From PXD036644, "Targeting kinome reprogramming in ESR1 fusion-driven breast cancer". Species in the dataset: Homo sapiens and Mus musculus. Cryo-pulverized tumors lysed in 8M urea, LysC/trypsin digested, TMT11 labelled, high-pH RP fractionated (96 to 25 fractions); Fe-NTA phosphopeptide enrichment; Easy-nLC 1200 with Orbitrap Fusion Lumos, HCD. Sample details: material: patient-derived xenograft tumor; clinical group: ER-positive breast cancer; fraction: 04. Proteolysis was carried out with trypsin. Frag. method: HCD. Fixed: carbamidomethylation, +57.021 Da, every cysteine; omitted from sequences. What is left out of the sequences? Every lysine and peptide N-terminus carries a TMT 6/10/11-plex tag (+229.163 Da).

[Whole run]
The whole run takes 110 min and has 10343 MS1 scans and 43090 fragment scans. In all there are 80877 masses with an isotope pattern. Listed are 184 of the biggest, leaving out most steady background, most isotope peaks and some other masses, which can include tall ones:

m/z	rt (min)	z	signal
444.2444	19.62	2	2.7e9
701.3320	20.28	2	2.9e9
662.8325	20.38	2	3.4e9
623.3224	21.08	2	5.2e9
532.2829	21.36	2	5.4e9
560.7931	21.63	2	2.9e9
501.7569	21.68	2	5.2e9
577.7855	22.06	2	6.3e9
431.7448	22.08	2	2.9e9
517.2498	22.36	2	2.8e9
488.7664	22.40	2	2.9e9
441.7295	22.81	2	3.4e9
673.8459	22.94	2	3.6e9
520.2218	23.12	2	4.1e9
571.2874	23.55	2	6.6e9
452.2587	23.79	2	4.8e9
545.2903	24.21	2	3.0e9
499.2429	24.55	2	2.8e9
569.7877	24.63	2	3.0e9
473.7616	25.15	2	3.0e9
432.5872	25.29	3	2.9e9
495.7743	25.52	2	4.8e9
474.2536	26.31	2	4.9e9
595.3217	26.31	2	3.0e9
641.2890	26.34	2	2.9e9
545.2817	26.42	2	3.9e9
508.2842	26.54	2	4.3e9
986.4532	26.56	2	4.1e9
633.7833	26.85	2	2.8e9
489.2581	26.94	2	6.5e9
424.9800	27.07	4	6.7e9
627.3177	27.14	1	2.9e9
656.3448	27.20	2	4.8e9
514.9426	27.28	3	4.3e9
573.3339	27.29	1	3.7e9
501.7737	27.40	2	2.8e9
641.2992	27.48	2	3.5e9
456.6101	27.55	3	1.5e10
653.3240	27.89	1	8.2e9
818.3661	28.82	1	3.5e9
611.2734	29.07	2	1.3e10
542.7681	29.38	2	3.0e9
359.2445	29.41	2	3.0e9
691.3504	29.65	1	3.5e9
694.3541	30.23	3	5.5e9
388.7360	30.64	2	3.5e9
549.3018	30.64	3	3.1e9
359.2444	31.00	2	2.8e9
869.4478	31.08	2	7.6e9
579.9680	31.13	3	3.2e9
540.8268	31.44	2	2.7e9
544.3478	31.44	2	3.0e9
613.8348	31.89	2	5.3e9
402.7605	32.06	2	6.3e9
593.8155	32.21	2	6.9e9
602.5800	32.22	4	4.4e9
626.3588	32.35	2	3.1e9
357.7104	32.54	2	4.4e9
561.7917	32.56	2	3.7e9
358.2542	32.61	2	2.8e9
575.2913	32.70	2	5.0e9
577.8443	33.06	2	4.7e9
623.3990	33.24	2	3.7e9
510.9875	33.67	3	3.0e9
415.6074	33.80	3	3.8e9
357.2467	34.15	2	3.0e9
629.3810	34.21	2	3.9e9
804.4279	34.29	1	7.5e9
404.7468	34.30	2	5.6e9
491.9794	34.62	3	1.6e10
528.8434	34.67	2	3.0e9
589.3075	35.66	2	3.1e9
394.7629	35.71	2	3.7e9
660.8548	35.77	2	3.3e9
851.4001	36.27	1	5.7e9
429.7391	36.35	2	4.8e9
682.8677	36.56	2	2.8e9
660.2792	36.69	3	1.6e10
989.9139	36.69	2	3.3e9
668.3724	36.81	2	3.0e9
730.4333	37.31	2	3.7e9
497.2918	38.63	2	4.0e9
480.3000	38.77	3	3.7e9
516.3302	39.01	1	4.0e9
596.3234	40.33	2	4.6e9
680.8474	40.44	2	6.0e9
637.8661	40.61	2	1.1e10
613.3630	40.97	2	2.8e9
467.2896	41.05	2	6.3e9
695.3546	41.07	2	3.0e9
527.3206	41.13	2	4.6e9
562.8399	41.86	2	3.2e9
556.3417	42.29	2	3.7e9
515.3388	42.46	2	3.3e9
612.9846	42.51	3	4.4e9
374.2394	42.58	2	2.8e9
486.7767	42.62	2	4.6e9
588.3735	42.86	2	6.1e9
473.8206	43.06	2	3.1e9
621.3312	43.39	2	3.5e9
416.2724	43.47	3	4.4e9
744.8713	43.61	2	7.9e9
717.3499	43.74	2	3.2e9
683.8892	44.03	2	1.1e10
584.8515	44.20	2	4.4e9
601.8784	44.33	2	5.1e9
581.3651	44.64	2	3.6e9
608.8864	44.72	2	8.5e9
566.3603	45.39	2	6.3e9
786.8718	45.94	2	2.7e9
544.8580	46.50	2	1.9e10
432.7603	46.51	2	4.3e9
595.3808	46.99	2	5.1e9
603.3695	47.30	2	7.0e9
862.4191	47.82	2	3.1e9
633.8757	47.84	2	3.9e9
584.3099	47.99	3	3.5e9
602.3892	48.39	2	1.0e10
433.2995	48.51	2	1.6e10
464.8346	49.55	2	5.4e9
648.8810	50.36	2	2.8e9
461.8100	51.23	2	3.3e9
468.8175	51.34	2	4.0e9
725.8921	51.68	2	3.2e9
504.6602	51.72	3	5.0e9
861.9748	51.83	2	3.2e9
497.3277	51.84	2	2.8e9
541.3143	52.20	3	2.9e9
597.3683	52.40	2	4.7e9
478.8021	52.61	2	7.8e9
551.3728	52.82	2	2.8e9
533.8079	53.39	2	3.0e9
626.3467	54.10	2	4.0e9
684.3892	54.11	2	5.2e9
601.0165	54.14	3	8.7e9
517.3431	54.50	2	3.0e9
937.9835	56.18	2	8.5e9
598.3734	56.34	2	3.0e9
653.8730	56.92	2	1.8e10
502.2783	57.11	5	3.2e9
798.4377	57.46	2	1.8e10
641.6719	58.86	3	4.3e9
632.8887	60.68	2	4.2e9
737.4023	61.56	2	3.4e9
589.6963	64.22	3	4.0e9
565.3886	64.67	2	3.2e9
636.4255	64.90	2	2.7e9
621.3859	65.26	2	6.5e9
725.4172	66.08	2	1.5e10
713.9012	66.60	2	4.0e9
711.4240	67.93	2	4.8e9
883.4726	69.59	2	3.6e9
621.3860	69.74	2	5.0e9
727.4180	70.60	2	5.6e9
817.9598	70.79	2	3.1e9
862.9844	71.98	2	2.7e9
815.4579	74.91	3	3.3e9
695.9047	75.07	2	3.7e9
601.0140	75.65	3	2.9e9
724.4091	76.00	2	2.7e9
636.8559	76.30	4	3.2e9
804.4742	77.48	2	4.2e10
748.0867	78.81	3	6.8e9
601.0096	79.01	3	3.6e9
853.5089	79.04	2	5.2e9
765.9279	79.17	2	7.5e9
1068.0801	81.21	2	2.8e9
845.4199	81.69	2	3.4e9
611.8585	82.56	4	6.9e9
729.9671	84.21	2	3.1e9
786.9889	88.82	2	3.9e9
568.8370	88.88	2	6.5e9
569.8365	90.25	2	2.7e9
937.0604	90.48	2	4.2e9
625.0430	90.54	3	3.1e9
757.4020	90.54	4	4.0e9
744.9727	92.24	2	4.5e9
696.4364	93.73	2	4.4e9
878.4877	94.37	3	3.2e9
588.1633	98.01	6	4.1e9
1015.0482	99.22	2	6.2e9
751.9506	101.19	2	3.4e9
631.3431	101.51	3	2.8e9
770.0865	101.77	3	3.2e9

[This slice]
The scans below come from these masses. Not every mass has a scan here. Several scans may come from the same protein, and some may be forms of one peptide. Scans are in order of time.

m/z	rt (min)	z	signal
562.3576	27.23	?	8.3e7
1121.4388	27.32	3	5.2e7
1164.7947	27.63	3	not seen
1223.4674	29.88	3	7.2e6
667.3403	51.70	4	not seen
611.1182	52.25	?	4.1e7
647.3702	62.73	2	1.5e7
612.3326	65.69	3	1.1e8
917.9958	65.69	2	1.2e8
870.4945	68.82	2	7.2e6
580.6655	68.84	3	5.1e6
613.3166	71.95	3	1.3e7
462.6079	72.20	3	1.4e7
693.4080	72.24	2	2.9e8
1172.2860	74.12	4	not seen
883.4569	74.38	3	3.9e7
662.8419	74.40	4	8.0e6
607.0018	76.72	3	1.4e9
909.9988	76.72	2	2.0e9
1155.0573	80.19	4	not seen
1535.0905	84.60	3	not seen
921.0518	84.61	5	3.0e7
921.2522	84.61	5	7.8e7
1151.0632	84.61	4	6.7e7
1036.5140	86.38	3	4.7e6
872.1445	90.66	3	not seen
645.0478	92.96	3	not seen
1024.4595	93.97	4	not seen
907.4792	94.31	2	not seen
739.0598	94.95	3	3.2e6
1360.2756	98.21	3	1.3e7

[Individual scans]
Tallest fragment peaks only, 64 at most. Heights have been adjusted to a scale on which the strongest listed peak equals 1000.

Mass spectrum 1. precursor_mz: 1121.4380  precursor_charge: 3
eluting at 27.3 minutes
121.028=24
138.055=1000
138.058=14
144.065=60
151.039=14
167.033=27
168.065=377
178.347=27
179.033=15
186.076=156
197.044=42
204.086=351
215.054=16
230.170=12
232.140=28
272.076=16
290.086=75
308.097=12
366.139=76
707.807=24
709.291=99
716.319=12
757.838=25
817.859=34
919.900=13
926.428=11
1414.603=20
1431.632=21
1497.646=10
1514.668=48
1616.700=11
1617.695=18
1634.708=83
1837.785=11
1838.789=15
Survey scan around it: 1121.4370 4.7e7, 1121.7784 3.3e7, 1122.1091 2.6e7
Rank 1: N(+1929.67)YTDCTSEGR as its M+1 isotope
Probability: 90%
Annotation:
oxonium HexNAc fragment	138.055
oxonium HexNAc fragment	144.065
oxonium HexNAc-2H2O	168.065
oxonium HexNAc-H2O	186.076
oxonium HexNAc	204.086
intact tag	230.170
y2	232.140
oxonium NeuGc-H2O	290.086
oxonium NeuGc	308.097
oxonium HexHexNAc	366.139
y6	709.291
Y0++	716.319
Y1++	817.859
Y0	1431.632
Y1	1634.708
Y2	1837.785
Y2 iso1	1838.789

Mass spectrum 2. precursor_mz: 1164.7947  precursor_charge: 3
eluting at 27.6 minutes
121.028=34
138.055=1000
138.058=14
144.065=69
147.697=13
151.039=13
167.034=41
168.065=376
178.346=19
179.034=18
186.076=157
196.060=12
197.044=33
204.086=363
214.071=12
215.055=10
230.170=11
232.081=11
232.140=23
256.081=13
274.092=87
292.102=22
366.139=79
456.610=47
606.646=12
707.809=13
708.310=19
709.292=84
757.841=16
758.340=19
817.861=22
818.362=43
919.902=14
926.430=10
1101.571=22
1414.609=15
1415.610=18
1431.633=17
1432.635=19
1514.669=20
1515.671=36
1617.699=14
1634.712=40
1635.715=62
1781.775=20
Rank 1: NYTDCTSEGR with an N-glycan of about 2061 Da, composition not settled
Probability: 90%
Annotation:
oxonium HexNAc fragment	138.055
oxonium HexNAc fragment	144.065
oxonium HexNAc-2H2O	168.065
oxonium HexNAc-H2O	186.076
oxonium HexNAc	204.086
intact tag	230.170
y2	232.140
oxonium HexHexNAc	366.139
y6	709.292
Y1++	817.861
Y1++ iso1	818.362
Y0	1431.633
Y0 iso1	1432.635
Y1	1634.712
Y1 iso1	1635.715

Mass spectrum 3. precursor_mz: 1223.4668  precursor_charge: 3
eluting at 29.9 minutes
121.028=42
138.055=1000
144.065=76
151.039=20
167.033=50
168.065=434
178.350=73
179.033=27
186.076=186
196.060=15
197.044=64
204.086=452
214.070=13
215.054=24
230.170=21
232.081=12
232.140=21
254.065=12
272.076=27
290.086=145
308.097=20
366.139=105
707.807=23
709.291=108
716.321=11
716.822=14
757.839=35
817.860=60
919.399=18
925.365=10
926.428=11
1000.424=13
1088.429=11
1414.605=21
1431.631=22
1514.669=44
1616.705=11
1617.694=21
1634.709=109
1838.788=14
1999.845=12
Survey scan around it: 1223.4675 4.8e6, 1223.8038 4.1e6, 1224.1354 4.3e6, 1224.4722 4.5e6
Rank 1: N(+2236.76)YTDCTSEGR
Probability: 90%
Annotation:
oxonium HexNAc fragment	138.055
oxonium HexNAc fragment	144.065
oxonium HexNAc-2H2O	168.065
oxonium HexNAc-H2O	186.076
oxonium HexNAc	204.086
intact tag	230.170
y2	232.140
oxonium NeuGc-H2O	290.086
oxonium NeuGc	308.097
oxonium HexHexNAc	366.139
y6	709.291
Y0++	716.321
Y0++ iso1	716.822
Y1++	817.860
Y2++	919.399
y8	925.365
Y3++	1000.424
y9	1088.429
Y0	1431.631
Y1	1634.709
Y3	1999.845

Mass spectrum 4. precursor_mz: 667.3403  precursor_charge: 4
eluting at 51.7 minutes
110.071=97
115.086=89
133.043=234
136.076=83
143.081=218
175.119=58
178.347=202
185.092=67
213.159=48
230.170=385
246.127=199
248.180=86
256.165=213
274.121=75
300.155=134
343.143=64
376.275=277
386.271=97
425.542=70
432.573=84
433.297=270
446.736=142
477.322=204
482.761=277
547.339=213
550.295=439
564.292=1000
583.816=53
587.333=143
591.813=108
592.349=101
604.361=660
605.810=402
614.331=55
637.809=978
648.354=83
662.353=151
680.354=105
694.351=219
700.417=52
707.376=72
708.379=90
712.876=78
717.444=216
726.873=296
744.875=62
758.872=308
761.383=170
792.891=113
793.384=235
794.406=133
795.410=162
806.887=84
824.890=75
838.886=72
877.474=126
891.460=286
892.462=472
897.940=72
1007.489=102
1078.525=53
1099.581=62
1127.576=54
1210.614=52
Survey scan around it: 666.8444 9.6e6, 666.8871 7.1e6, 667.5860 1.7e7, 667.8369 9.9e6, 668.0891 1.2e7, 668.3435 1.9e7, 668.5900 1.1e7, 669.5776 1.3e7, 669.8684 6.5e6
Rank 1: RPHETGGYM(+15.99)LECLCLGNGK
Probability: 90%
Annotation:
immonium H	110.071
immonium C(cam)	133.043
immonium Y	136.076
intact tag	230.170
internal CL-CO	246.127
internal CL	274.121
y1	376.275
b1	386.271
b9+++	425.542
y2	433.297
b7++	482.761
y3	547.339
b8++	564.292
y4-NH3	587.333
y4	604.361
b9++	637.809
b10++	694.351
y5-NH3	700.417
y5	717.444
b11++	758.872
b12++	838.886
y6	877.474
a8	1099.581
b8	1127.576
b9-CH4SO	1210.614

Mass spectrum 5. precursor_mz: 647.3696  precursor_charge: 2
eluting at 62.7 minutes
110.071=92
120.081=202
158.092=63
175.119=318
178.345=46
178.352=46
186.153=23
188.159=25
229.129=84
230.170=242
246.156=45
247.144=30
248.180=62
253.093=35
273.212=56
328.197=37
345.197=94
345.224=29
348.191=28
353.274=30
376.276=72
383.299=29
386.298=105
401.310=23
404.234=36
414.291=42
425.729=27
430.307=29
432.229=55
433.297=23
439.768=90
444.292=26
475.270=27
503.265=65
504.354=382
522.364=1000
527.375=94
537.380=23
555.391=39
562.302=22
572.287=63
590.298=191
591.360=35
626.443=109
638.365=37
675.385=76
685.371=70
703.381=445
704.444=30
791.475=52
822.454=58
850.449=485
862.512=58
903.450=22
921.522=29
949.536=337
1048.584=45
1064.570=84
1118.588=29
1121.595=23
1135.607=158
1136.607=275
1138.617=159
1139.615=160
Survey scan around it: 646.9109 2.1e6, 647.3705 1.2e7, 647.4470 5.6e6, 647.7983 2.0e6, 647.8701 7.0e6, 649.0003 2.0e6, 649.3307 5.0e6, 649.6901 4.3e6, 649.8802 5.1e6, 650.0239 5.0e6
Rank 1: DSASLFVVAR
Probability: 99%
Annotation:
immonium F	120.081
y1-NH3	158.092
y1	175.119
y2-NH3	229.129
intact tag	230.170
y2	246.156
internal FV	247.144
y3-NH3	328.197
b1	345.197
y3	345.224
internal SLF	348.191
a2	404.234
b2	432.229
y4	444.292
b3	503.265
a4	562.302
b4-H2O	572.287
b4	590.298
y5	591.360
precursor-H2O++	638.365
a5	675.385
b5-H2O	685.371
b5	703.381
y6	704.444
y7	791.475
a6	822.454
b6	850.449
y8	862.512
b8	1048.584

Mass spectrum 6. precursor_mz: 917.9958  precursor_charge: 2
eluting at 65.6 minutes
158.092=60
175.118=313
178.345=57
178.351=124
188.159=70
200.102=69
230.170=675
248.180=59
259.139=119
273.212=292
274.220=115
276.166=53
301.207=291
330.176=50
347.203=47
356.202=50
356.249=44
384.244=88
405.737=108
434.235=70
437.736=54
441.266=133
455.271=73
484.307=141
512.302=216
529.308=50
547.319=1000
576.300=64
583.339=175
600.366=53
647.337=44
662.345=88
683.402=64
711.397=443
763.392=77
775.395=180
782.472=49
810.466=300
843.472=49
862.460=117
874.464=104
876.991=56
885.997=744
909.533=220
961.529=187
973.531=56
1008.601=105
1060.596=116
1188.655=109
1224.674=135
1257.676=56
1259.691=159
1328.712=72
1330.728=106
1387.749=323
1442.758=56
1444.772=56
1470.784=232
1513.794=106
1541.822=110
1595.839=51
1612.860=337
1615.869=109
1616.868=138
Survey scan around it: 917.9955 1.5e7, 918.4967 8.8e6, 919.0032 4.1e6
Rank 1: AM(+15.99)GAAQVVVTDLSATR
Probability: 99%
Annotation:
y1-NH3	158.092
y1	175.118
internal AQ	200.102
intact tag	230.170
y2-NH3	259.139
a1	273.212
y2	276.166
b1	301.207
y3-NH3	330.176
y3	347.203
b2-CH4SO	384.244
y4	434.235
b3-CH4SO	441.266
b4-CH4SO	512.302
y5-H2O	529.308
y5	547.319
b4	576.300
b5-CH4SO	583.339
b5	647.337
y6	662.345
b6-CH4SO	711.397
y7	763.392
b6	775.395
b7-CH4SO	810.466
y8	862.460
b7	874.464
precursor-CH4SO++	885.997
b8-CH4SO	909.533
y9	961.529
b8	973.531
b9-CH4SO	1008.601
y10	1060.596
y11	1188.655
b11-CH4SO	1224.674
y12	1259.691
y13	1330.728
y14	1387.749
b13-H2O	1470.784
b14-H2O	1541.822

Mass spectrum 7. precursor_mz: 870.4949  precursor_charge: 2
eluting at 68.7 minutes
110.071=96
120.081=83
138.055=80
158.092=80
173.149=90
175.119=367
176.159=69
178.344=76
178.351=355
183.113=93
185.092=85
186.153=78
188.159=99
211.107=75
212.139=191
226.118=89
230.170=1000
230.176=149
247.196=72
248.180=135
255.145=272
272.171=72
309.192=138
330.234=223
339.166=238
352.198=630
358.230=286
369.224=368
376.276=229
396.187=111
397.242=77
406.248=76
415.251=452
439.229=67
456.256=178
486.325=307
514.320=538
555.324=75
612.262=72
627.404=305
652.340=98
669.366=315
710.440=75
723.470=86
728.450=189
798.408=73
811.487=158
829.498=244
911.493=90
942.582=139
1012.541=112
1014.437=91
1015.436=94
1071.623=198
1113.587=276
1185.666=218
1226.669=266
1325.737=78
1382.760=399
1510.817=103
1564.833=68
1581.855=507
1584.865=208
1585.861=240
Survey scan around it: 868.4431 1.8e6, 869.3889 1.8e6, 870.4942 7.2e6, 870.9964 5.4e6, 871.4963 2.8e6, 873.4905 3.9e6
Rank 1: QGVITTLENVSPPR
Probability: 99%
Annotation:
y1-NH3	158.092
y1	175.119
internal SP	185.092
intact tag	230.170
y2-NH3	255.145
y2	272.171
a1	330.234
y3-NH3	352.198
b1	358.230
y3	369.224
b2-H2O	397.242
b2	415.251
y4-NH3	439.229
y4	456.256
a3	486.325
b3	514.320
y5	555.324
b4	627.404
y6-NH3	652.340
y6	669.366
b5-H2O	710.440
b5	728.450
y7	798.408
b6-H2O	811.487
b6	829.498
y8	911.493
b7	942.582
y9	1012.541
b8	1071.623
y10	1113.587
b9	1185.666
y11	1226.669
y12	1325.737
y13	1382.760

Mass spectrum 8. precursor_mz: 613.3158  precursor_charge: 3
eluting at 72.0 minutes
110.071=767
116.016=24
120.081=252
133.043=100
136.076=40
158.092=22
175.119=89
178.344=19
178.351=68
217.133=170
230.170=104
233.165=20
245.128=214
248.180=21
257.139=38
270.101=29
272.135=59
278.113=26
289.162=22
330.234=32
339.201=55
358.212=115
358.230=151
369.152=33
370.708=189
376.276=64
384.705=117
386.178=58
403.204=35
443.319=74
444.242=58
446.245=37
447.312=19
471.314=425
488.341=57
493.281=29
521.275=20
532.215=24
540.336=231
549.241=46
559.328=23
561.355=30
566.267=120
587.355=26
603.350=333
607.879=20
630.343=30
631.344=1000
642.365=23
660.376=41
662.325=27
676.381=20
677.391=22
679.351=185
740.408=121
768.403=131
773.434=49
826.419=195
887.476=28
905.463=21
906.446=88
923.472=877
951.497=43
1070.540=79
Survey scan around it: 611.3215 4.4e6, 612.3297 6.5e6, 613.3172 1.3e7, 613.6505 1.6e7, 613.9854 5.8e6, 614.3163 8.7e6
Rank 1: GALCHFPFLYNNR
Probability: 99%
Annotation:
immonium H	110.071
immonium F	120.081
immonium C(cam)	133.043
immonium Y	136.076
y1-NH3	158.092
y1	175.119
internal FP-CO	217.133
intact tag	230.170
internal FP	245.128
y2-NH3	272.135
internal YN	278.113
y2	289.162
a2	330.234
internal PFL	358.212
b2	358.230
b5++	384.705
y3-NH3	386.178
y3	403.204
a3	443.319
b3	471.314
internal PFLY	521.275
y4-NH3	549.241
y4	566.267
a4	603.350
b4	631.344
y5-NH3	662.325
y5	679.351
a5	740.408
b5	768.403
y6	826.419
y7-NH3	906.446
y7	923.472
y8	1070.540

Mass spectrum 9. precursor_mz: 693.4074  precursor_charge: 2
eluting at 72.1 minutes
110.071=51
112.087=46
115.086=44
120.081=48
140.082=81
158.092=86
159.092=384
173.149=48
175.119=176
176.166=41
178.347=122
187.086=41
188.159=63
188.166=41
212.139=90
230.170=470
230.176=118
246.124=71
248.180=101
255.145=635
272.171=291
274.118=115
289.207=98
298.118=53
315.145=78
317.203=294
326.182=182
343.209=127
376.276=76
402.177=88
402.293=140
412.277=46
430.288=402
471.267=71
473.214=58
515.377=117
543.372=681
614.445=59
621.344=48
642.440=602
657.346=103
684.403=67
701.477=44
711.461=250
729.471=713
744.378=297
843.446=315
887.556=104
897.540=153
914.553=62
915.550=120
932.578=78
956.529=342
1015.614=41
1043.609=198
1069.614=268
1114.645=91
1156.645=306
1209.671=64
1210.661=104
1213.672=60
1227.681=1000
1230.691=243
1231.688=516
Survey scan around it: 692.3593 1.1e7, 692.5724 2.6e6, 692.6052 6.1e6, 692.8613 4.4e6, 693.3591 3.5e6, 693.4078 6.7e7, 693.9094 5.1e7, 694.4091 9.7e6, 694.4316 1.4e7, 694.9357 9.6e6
Rank 1: SLLVSWQAPR
Probability: 99%
Annotation:
immonium R-NH3	112.087
y1-NH3	158.092
immonium W	159.092
y1	175.119
intact tag	230.170
internal SW-CO	246.124
y2-NH3	255.145
y2	272.171
internal SW	274.118
a1	289.207
internal WQ	315.145
b1	317.203
y3-NH3	326.182
y3	343.209
internal SWQ	402.177
a2	402.293
b2-H2O	412.277
b2	430.288
y4	471.267
internal SWQA	473.214
a3	515.377
b3	543.372
a4	614.445
b4	642.440
y5	657.346
precursor-H2O++	684.403
a5	701.477
b5-H2O	711.461
b5	729.471
y6	744.378
y7	843.446
a6	887.556
b6-H2O	897.540
b6	915.550
y8	956.529
a7	1015.614
b7	1043.609
y9	1069.614
b8	1114.645

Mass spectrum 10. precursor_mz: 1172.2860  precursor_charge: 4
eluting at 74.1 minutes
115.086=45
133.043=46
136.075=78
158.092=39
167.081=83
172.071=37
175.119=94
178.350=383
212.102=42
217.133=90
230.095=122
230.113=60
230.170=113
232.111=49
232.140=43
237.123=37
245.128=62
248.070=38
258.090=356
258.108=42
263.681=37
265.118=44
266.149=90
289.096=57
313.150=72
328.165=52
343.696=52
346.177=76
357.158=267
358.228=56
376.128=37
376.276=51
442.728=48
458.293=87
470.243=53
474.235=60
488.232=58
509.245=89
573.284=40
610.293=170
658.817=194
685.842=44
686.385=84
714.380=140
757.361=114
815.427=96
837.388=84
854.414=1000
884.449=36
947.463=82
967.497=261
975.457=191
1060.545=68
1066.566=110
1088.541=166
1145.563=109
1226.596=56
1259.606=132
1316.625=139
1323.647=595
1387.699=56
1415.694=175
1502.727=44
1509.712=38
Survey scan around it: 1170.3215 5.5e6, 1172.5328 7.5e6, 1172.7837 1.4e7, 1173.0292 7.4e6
Rank 1: QM(+15.99)LCTCLGNGVSCQETAVTQTYGGNSNGEPCVLPFTYNGR
Probability: 90%
Annotation:
immonium C(cam)	133.043
immonium Y	136.075
y1-NH3	158.092
internal GN	172.071
y1	175.119
internal TQ-H2O	212.102
internal PF-CO	217.133
internal PC-CO	230.095
internal TQ	230.113
intact tag	230.170
y2	232.140
internal TY-CO	237.123
internal PF	245.128
internal SC	248.070
internal PC	258.090
internal QE	258.108
internal TY	265.118
internal CQ	289.096
internal PFT-H2O	328.165
internal PFT	346.177
internal PCV	357.158
b1	358.228
internal SCQ	376.128
internal PCVL	470.243
b2-NH3	488.232
y4	509.245
y5	610.293
b4-CH4SO	714.380
y6	757.361
b5-CH4SO	815.427
y7-NH3	837.388
y7	854.414
y8	967.497
b6-CH4SO	975.457
y9	1066.566
b7-CH4SO	1088.541
b8-CH4SO	1145.563
y10	1226.596
b9-CH4SO	1259.606
b10-CH4SO	1316.625
y11	1323.647
b11-CH4SO	1415.694
b12-CH4SO	1502.727
y13	1509.712

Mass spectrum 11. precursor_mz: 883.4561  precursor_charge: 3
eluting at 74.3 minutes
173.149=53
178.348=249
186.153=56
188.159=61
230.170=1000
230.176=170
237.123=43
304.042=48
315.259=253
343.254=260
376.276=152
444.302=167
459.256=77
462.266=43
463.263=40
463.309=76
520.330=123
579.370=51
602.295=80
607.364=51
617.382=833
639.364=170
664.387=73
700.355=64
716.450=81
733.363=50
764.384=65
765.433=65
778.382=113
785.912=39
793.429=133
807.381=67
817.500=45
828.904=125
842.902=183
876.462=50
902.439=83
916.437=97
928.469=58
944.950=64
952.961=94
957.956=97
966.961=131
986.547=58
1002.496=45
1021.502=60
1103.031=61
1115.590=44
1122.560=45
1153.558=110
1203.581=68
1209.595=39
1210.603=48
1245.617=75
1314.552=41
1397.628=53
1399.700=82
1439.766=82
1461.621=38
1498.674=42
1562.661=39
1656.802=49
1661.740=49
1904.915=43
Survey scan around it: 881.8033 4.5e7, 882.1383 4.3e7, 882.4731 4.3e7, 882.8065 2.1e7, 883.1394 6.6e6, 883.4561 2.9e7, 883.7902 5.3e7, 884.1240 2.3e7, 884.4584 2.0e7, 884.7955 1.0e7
Rank 1: ITYGETGGNSPVQEFTVPGSK plus a sodium ion in place of a proton (+21.982 Da), site not determined
Probability: 90%
Annotation:
intact tag	230.170
a1	315.259
b1	343.254
y1	376.276
b2	444.302
y2	463.309
y3	520.330
a3	579.370
b3	607.364
y4	617.382
b4	664.387
y5	716.450
a5	765.433
b5	793.429
y6	817.500
b6-H2O	876.462
y16++	928.469
y18++	1021.502
y19++	1103.031
y8	1115.590
b9	1122.560
y20++	1153.558
b10	1209.595
b10 iso1	1210.603
y11	1439.766

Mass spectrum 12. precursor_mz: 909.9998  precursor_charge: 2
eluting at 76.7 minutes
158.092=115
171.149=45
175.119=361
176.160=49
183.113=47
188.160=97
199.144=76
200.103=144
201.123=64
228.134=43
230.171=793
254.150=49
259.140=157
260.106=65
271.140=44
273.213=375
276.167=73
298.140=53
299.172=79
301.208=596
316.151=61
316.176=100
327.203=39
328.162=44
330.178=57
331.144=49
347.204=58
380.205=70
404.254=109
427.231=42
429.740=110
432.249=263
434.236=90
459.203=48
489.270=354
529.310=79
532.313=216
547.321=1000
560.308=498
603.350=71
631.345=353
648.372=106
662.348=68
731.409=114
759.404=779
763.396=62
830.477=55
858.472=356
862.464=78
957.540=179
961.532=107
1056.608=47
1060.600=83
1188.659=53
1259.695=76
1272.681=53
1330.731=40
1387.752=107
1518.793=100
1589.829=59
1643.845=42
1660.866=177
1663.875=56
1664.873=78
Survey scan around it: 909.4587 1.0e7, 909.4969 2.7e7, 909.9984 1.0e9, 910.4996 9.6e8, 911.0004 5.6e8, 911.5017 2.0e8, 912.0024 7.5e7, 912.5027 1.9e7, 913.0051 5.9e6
Relative to scan 6, the neutral mass is about 15.99 Da lighter. The peaks in common include scan 6's y7, y8, y9, y10, y11, y12, y13 and y14. Shifted by that mass: that scan's b4 to 560.308, b5 to 631.345, b6 to 759.404, b7 to 858.472, b8 to 957.540.
Rank 1: AMGAAQVVVTDLSATR
Probability: 99%
Annotation:
y1-NH3	158.092
internal VV-CO	171.149
y1	175.119
internal VT-H2O	183.113
internal VV	199.144
internal AQ	200.103
internal VT	201.123
internal QV	228.134
intact tag	230.171
y2-NH3	259.140
internal MGA	260.106
internal AAQ	271.140
a1	273.213
y2	276.167
internal VTD-H2O	298.140
internal AQV	299.172
b1	301.208
internal VTD	316.151
internal QVV	327.203
internal GAAQ	328.162
y3-NH3	330.178
internal MGAA	331.144
y3	347.204
a2	404.254
b2	432.249
y4	434.236
b3	489.270
y5-H2O	529.310
a4	532.313
y5	547.321
b4	560.308
a5	603.350
b5	631.345
y6	662.348
a6	731.409
b6	759.404
y7	763.396
a7	830.477
b7	858.472
y8	862.464
b8	957.540
y9	961.532
b9	1056.608
y10	1060.600
y11	1188.659
y12	1259.695
b11	1272.681
y13	1330.731
y14	1387.752
y15	1518.793

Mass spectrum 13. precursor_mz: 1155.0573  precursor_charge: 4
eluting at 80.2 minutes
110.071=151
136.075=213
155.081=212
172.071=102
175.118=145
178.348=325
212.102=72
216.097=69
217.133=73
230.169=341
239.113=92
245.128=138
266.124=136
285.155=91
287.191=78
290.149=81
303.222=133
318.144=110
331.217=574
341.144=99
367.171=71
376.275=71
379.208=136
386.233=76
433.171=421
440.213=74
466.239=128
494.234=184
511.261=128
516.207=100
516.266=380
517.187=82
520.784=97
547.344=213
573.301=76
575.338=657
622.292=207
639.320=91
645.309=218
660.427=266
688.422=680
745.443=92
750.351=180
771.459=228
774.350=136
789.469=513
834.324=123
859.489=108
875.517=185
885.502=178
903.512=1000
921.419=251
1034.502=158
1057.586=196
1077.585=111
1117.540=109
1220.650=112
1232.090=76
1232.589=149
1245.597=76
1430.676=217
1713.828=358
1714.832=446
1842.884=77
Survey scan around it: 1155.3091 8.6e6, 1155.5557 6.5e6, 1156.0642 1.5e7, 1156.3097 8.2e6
Rank 1: TPFITNPGYDTENGIQLPGTTHQQPSVGQQM(+15.99)IFEEHGFR
Probability: 90%
Annotation:
immonium H	110.071
immonium Y	136.075
internal PG	155.081
internal NG	172.071
y1	175.118
internal NP	212.102
internal TN	216.097
internal PF-CO	217.133
intact tag	230.169
internal TH	239.113
internal PF	245.128
internal HQ	266.124
internal NGI	285.155
a1	303.222
internal PGY	318.144
b1	331.217
internal THQ	367.171
y3	379.208
internal PGYD	433.171
internal PGTTH	494.234
y4	516.266
a3	547.344
internal PFITN	573.301
b3	575.338
internal PGTTHQ	622.292
y5	645.309
a4	660.427
b4	688.422
b5-H2O	771.459
y6	774.350
b5	789.469
a6	875.517
b6-H2O	885.502
b6	903.512
y7	921.419
y8	1034.502
b8	1057.586
y9-CH4SO	1117.540
b9	1220.650
y10-CH4SO	1245.597
y12-CH4SO	1430.676
y15-CH4SO	1713.828
y15-CH4SO iso1	1714.832

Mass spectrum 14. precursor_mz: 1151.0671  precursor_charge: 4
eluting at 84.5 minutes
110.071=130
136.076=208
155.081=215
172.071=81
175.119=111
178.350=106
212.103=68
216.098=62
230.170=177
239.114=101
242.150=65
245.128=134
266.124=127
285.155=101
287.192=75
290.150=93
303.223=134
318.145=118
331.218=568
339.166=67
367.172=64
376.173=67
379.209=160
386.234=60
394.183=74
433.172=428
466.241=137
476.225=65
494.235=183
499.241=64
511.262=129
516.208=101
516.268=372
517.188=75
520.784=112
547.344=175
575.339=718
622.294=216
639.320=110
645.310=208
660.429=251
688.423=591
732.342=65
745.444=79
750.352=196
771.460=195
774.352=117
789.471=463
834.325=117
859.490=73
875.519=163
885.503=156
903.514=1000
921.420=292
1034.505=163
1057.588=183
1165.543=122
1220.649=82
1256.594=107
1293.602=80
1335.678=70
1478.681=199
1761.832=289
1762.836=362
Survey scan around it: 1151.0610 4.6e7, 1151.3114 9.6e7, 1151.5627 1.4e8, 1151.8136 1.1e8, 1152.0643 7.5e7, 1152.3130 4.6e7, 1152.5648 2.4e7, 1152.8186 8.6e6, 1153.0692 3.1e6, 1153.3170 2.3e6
Against scan 13, this peptide measures about 15.96 Da lighter. Shared peaks include scan 13's b9, y1, y3, y4, y5, y6, y7 and y8.
Rank 1: TPFITNPGYDTENGIQLPGTTHQQPSVGQQMIFEEHGFR
Probability: 99%
Annotation:
immonium H	110.071
immonium Y	136.076
internal PG	155.081
internal NG	172.071
y1	175.119
internal NP	212.103
internal TN	216.098
intact tag	230.170
internal TH	239.114
internal IQ	242.150
internal PF	245.128
internal HQ	266.124
internal NGI	285.155
a1	303.223
internal PGY	318.145
b1	331.218
internal THQ	367.172
y3	379.209
internal HQQ	394.183
internal PGYD	433.172
internal PGTTH	494.235
y4-NH3	499.241
y4	516.268
a3	547.344
b3	575.339
internal PGTTHQ	622.294
y5	645.310
a4	660.429
b4	688.423
b5-H2O	771.460
y6	774.352
b5	789.471
a6	875.519
b6-H2O	885.503
b6	903.514
y7	921.420
y8	1034.505
b8	1057.588
y9	1165.543
b9	1220.649
y10	1293.602
b10	1335.678
y12	1478.681
y15	1761.832
y15 iso1	1762.836

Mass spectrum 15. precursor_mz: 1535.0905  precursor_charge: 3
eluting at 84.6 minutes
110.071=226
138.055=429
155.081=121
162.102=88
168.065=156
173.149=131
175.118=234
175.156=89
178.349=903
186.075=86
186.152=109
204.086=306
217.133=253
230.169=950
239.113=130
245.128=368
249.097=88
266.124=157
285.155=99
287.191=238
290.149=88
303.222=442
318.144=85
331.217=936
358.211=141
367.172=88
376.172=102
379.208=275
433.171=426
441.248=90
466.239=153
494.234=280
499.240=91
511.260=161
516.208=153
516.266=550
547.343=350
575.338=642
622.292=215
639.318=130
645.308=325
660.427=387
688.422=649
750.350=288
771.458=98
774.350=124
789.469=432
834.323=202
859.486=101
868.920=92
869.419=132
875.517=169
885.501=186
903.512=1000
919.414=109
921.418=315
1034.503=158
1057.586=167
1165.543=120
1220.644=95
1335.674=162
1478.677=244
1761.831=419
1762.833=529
Rank 1: TPFITNPGYDTENGIQLPGTTHQQPSVGQQMIFEEHGFR as its M+2 isotope
Probability: 70%
Also possible: TPFITNPGYDTEN(+0.98)GIQLPGTTHQQPSVGQQMIFEEHGFR as its M+1 isotope - 15%
The extra dalton could be deamidation or an isotope peak.
Annotation for the first candidate:
immonium H	110.071
internal PG	155.081
y1	175.118
internal PF-CO	217.133
intact tag	230.169
internal TH	239.113
internal PF	245.128
internal HQ	266.124
internal NGI	285.155
a1	303.222
internal PGY	318.144
b1	331.217
internal PFI	358.211
internal THQ	367.172
y3	379.208
internal PGYD	433.171
internal PGTTH	494.234
y4-NH3	499.240
y4	516.266
a3	547.343
b3	575.338
internal PGTTHQ	622.292
y5	645.308
a4	660.427
b4	688.422
b5-H2O	771.458
y6	774.350
b5	789.469
a6	875.517
b6-H2O	885.501
b6	903.512
y7	921.418
y8	1034.503
b8	1057.586
y9	1165.543
b9	1220.644
b10	1335.674
y12	1478.677
y15	1761.831
y15 iso1	1762.833

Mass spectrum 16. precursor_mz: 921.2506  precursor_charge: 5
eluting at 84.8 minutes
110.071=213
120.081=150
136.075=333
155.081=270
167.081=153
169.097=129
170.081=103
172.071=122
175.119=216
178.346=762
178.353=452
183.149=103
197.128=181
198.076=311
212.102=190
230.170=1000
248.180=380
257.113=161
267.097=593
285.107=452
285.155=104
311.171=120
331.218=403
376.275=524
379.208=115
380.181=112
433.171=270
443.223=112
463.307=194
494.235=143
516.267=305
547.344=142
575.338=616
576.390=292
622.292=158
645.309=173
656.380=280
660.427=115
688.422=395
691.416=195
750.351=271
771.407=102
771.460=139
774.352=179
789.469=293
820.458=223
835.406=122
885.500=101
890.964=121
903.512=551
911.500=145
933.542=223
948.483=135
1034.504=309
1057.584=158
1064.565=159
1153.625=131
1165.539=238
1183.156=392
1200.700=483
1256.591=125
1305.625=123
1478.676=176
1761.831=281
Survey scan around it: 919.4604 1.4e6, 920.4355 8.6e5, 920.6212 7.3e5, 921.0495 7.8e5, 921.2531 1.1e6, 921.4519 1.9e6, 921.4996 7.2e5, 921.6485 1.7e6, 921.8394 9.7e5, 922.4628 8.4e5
Rank 1: TPFITNPGYDTENGIQLPGTTHQQPSVGQQMIFEEHGFR as its M+1 isotope
Probability: 40%
Also possible: TPFITNPGYDTEN(+0.98)GIQLPGTTHQQPSVGQQMIFEEHGFR - 30%; TPFITNPGYDTENGIQLPGTTHQ(+0.98)QPSVGQQMIFEEHGFR - 10%; TPFITNPGYDTENGIQLPGTTHQQ(+0.98)PSVGQQMIFEEHGFR - 5%
The extra dalton could be deamidation or an isotope peak.
Annotation for the first candidate:
immonium H	110.071
immonium F	120.081
immonium Y	136.075
y1	175.119
intact tag	230.170
internal NGI	285.155
b1	331.218
y3	379.208
internal PGYD	433.171
internal PGTTH	494.235
y4	516.267
a3	547.344
b3	575.338
internal PGTTHQ	622.292
y5	645.309
a4	660.427
b4	688.422
b5-H2O	771.460
y6	774.352
b5	789.469
b6-H2O	885.500
b6	903.512
y8	1034.504
b8	1057.584
y9	1165.539
y12	1478.676
y15	1761.831

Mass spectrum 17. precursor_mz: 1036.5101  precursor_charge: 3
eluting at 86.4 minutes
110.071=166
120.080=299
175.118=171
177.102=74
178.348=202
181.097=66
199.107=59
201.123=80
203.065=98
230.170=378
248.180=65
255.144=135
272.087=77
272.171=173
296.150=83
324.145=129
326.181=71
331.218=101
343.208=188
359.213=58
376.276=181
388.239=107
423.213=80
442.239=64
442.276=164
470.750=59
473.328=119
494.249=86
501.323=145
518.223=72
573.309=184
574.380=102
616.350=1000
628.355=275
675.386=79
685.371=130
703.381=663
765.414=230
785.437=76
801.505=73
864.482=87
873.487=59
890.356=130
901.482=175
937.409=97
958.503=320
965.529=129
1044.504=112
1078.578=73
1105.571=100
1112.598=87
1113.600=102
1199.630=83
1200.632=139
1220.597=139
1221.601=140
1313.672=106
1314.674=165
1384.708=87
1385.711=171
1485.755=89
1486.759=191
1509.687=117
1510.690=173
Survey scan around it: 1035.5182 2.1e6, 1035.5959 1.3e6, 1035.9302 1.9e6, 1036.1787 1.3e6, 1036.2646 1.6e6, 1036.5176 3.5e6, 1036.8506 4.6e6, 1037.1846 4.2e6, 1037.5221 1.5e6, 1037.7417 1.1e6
Rank 1: TGLDSPTGFDSSDITANSFTVHWVAPR
Probability: 99%
Annotation:
immonium H	110.071
immonium F	120.080
y1	175.118
internal PT-H2O	181.097
internal PT	199.107
internal TV	201.123
internal DS	203.065
intact tag	230.170
y2-NH3	255.144
y2	272.171
internal HW-CO	296.150
internal HW	324.145
y3-NH3	326.181
b1	331.218
y3	343.208
b2	388.239
internal VHW	423.213
y4	442.276
a3	473.328
internal HWVA	494.249
b3	501.323
internal PTGFD	518.223
b4	616.350
y5	628.355
a5	675.386
b5-H2O	685.371
b5	703.381
y6	765.414
y7	864.482
a7	873.487
b7	901.482
b8	958.503
y8	965.529
b9	1105.571
y9	1112.598
y9 iso1	1113.600
y10	1199.630
b10	1220.597
b10 iso1	1221.601
y11	1313.672
y11 iso1	1314.674
y12	1384.708
y13	1485.755
b13	1509.687
b13 iso1	1510.690

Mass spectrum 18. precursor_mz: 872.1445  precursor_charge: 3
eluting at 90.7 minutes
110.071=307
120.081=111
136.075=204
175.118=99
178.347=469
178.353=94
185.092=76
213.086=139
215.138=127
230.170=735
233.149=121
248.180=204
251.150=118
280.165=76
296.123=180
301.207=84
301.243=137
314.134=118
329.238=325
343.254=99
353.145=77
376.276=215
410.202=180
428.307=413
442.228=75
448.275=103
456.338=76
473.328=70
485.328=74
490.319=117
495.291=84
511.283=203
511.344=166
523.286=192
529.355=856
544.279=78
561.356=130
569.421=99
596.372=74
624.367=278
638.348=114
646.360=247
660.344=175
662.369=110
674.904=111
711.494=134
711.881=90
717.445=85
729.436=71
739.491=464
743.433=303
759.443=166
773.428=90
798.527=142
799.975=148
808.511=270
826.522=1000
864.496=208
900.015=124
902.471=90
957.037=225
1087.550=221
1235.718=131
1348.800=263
Rank 1: VVTPLSPPTNLHLEANPDTGVLT
Probability: 99%
Annotation:
immonium H	110.071
internal SP	185.092
internal PD	213.086
y2-H2O	215.138
intact tag	230.170
y2	233.149
internal LH	251.150
internal PDT-H2O	296.123
a1	301.243
internal PDT	314.134
b1	329.238
internal PPTN	410.202
b2	428.307
b3-H2O	511.344
internal PPTNL	523.286
b3	529.355
internal PPTNLH	660.344
a5	711.494
b5	739.491
b12++	743.433
a6	798.527
b13++	799.975
b6-H2O	808.511
b6	826.522
b14++	864.496
b15++	900.015
b16++	957.037
b10	1235.718
b11	1348.800

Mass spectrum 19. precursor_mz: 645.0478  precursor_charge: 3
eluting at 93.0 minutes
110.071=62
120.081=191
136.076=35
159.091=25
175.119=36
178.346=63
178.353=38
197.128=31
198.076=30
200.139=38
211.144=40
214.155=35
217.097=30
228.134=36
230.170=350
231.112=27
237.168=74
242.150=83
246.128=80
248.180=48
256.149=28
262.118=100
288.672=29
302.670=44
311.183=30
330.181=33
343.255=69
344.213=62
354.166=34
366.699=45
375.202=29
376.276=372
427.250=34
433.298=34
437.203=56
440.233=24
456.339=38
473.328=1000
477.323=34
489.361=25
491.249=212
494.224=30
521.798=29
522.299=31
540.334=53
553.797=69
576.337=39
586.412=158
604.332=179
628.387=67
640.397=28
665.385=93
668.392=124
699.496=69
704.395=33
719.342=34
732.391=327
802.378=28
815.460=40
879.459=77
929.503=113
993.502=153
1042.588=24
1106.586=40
Rank 1: NM(+15.99)LQFNLQILPK
Probability: 99%
Annotation:
immonium F	120.081
internal NL-CO	200.139
internal LP	211.144
internal LQ-CO	214.155
internal NL	228.134
intact tag	230.170
y2++	237.168
internal LQ	242.150
internal FN	262.118
b1	344.213
internal FNL	375.202
y1	376.276
b2-CH4SO	427.250
y2	473.328
b2	491.249
b3-CH4SO	540.334
a3	576.337
y3	586.412
b3	604.332
b4-CH4SO	668.392
y4	699.496
a4	704.395
b4	732.391
b5-CH4SO	815.460
b5	879.459
b6-CH4SO	929.503
b6	993.502
b7-CH4SO	1042.588
b7	1106.586

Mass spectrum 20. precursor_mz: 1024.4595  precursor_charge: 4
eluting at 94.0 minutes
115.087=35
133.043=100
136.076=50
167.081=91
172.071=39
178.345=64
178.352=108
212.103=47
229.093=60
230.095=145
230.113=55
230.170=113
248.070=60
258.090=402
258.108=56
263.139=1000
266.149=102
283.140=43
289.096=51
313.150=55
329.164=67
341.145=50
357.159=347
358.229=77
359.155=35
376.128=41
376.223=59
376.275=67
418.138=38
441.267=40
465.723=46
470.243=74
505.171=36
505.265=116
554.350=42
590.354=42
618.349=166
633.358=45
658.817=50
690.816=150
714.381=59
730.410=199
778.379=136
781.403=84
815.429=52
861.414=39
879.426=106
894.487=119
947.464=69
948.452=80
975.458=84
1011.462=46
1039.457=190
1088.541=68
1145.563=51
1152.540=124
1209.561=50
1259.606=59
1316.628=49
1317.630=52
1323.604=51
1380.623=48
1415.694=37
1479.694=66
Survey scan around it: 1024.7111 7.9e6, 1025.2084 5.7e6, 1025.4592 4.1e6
Rank 1: QM(+15.99)LCTCLGNGVSCQETAVTQTYGGNSNGEPCVLPF
Probability: 90%
Annotation:
immonium C(cam)	133.043
immonium Y	136.076
internal GNG	229.093
intact tag	230.170
y2	263.139
internal QET-H2O	341.145
internal PCV	357.159
b1	358.229
internal QET	359.155
internal SCQ	376.128
y3	376.223
internal CQE	418.138
b2-CH4SO	441.267
internal PCVL	470.243
internal SCQE	505.171
b2	505.265
b3-CH4SO	554.350
a3	590.354
b3	618.349
b4-CH4SO	714.381
b4	778.379
b5-CH4SO	815.429
y7	861.414
b5	879.426
b6-CH4SO	975.458
a6	1011.462
b6	1039.457
b7-CH4SO	1088.541
b8-CH4SO	1145.563
b7	1152.540
b8	1209.561
b9-CH4SO	1259.606
b10-CH4SO	1316.628
b10-CH4SO iso1	1317.630
b9	1323.604
b10	1380.623
b11-CH4SO	1415.694
b11	1479.694

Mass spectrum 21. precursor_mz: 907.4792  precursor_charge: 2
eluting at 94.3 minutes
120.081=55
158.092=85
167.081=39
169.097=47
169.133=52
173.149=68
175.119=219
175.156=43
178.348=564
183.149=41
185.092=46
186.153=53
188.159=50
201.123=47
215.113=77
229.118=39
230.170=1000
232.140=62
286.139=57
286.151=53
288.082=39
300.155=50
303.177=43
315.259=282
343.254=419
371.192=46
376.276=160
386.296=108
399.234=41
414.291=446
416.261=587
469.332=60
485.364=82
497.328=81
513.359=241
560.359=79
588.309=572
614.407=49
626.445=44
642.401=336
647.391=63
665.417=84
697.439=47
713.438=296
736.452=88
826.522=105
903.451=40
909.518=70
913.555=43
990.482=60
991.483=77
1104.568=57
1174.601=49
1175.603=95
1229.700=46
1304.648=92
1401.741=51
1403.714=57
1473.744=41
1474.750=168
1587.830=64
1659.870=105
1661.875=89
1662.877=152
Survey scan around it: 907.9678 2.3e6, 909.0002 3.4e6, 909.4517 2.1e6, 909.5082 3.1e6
Rank 1: none found

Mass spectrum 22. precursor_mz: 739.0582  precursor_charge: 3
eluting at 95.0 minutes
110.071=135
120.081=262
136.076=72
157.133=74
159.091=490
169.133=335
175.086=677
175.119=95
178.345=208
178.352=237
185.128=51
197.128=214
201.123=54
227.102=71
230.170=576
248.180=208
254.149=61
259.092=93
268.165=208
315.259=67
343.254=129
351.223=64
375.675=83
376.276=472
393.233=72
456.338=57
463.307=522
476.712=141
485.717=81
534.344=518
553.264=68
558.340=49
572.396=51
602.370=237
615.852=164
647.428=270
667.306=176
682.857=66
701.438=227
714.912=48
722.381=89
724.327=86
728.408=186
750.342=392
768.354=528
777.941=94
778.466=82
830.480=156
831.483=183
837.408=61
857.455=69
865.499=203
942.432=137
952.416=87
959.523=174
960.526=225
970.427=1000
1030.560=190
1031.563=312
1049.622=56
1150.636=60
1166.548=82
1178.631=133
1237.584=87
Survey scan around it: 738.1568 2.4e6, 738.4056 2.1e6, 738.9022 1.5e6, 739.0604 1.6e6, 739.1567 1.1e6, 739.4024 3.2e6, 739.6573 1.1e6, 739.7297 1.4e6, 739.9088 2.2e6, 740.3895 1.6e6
Rank 1: YCNTW(+15.99)PVAISMLASK
Probability: 90%
Annotation:
immonium Y	136.076
internal AI-CO	157.133
immonium W	159.091
internal PV-CO	169.133
internal AI	185.128
internal PV	197.128
internal IS	201.123
intact tag	230.170
internal PVA	268.165
y1	376.276
b1	393.233
y2	463.307
y3	534.344
b2	553.264
y4	647.428
b3	667.306
b4-H2O	750.342
b4	768.354
y5	778.466
y6	865.499
a5	942.432
b5-H2O	952.416
b5	970.427
y8	1049.622
b7	1166.548
b8	1237.584

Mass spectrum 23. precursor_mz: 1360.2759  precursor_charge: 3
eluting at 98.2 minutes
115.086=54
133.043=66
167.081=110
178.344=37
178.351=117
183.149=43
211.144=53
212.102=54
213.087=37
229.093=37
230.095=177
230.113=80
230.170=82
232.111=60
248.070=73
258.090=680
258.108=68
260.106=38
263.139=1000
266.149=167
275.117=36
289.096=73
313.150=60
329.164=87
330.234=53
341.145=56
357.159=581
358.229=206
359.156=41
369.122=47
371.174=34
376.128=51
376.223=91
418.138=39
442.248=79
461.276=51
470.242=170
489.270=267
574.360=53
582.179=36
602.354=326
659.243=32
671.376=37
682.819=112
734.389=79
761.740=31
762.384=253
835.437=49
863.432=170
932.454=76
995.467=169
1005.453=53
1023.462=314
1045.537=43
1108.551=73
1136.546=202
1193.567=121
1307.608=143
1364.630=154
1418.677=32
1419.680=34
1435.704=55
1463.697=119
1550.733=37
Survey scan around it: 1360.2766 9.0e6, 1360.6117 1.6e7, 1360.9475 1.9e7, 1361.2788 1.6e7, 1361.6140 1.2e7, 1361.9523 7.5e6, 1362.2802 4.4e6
Relative to scan 20, this peptide measures about 16.00 Da lighter. Shared peaks include that scan's b1, y2 and y3. Shifted by that mass: that scan's b2 to 489.270, b3 to 602.354, b4 to 762.384, b5 to 863.432, b6 to 1023.462.
Rank 1: QMLCTCLGNGVSCQETAVTQTYGGNSNGEPCVLPF
Probability: 90%
Annotation:
immonium C(cam)	133.043
internal LP-CO	183.149
internal LP	211.144
internal TQ-H2O	212.102
internal GNG	229.093
internal PC-CO	230.095
internal TQ	230.113
intact tag	230.170
internal CV-CO	232.111
internal SC	248.070
internal PC	258.090
internal QE	258.108
internal CV	260.106
y2	263.139
internal CQ	289.096
a1	330.234
internal QET-H2O	341.145
internal PCV	357.159
b1	358.229
internal QET	359.156
internal SCQ	376.128
y3	376.223
internal CQE	418.138
a2	461.276
internal PCVL	470.242
b2	489.270
a3	574.360
b3	602.354
a4	734.389
b4	762.384
a5	835.437
b5	863.432
a6	995.467
b6-H2O	1005.453
b6	1023.462
a7	1108.551
b7	1136.546
b8	1193.567
b9	1307.608
b10	1364.630
a11	1435.704
b11	1463.697
b12	1550.733

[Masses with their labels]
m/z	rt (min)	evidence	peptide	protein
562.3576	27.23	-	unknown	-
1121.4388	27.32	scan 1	N(+1929.67)YTDCTSEGR as its M+1 isotope	Fn1
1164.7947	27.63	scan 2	NYTDCTSEGR, glycosylated (about 2061 Da of glycan, composition uncertain)	Fn1
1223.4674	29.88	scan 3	N(+2236.76)YTDCTSEGR	Fn1
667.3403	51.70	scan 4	RPHETGGYM(+15.99)LECLCLGNGK	Fn1
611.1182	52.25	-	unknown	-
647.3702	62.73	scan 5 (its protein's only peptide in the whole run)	DSASLFVVAR	KLF13 (rests on one peptide)
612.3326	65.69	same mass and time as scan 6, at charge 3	AM(+15.99)GAAQVVVTDLSATR	SORD
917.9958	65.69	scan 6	AM(+15.99)GAAQVVVTDLSATR	SORD
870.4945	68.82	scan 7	QGVITTLENVSPPR	Fn1
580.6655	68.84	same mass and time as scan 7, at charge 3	QGVITTLENVSPPR	Fn1
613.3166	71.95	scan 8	GALCHFPFLYNNR	Fn1
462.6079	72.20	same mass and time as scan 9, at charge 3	SLLVSWQAPR	Fn1
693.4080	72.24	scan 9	SLLVSWQAPR	Fn1
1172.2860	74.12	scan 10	QM(+15.99)LCTCLGNGVSCQETAVTQTYGGNSNGEPCVLPFTYNGR	Fn1
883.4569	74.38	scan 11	ITYGETGGNSPVQEFTVPGSK, carrying a sodium ion in place of a proton (+21.982 Da) at an undetermined site	Fn1
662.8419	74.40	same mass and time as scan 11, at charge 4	ITYGETGGNSPVQEFTVPGSK + a sodium ion in place of a proton (+21.982 Da) (site open)	Fn1
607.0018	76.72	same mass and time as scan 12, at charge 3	AMGAAQVVVTDLSATR	SORD
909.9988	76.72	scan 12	AMGAAQVVVTDLSATR	SORD
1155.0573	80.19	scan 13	TPFITNPGYDTENGIQLPGTTHQQPSVGQQM(+15.99)IFEEHGFR	Fn1
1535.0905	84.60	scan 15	TPFITNPGYDTENGIQLPGTTHQQPSVGQQMIFEEHGFR as its M+2 isotope (uncertain)	Fn1
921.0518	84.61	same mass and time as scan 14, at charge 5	TPFITNPGYDTENGIQLPGTTHQQPSVGQQMIFEEHGFR	Fn1
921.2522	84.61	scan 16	TPFITNPGYDTENGIQLPGTTHQQPSVGQQMIFEEHGFR as its M+1 isotope (uncertain)	Fn1
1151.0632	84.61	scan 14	TPFITNPGYDTENGIQLPGTTHQQPSVGQQMIFEEHGFR	Fn1
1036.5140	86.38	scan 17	TGLDSPTGFDSSDITANSFTVHWVAPR	Fn1
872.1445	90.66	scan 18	VVTPLSPPTNLHLEANPDTGVLT	Fn1
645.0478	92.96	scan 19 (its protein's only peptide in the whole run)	NM(+15.99)LQFNLQILPK	EIF3D (rests on one peptide)
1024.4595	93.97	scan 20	QM(+15.99)LCTCLGNGVSCQETAVTQTYGGNSNGEPCVLPF	Fn1
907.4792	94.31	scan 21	unknown	-
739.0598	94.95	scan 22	YCNTW(+15.99)PVAISMLASK	SORD
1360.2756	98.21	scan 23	QMLCTCLGNGVSCQETAVTQTYGGNSNGEPCVLPF	Fn1

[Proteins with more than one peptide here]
- Scans 1, 2, 3, 4, 7, 8, 9, 10, 11, 13, 14, 15, 16, 17, 18, 20 and 23: 11 peptides of Fibronectin (Fn1, P11276, Mus musculus). These scans cover residues 157-175, 330-369, 417-439, 1169-1191, 1446-1472, 1570-1590, 1895-1908, 2008-2017 and 2110-2148 of its 2477 residues.
- Scans 6, 12 and 22: 2 peptides of Sorbitol dehydrogenase (SORD, Q00796, Homo sapiens). These scans cover residues 194-209 and 300-314 of its 357 residues.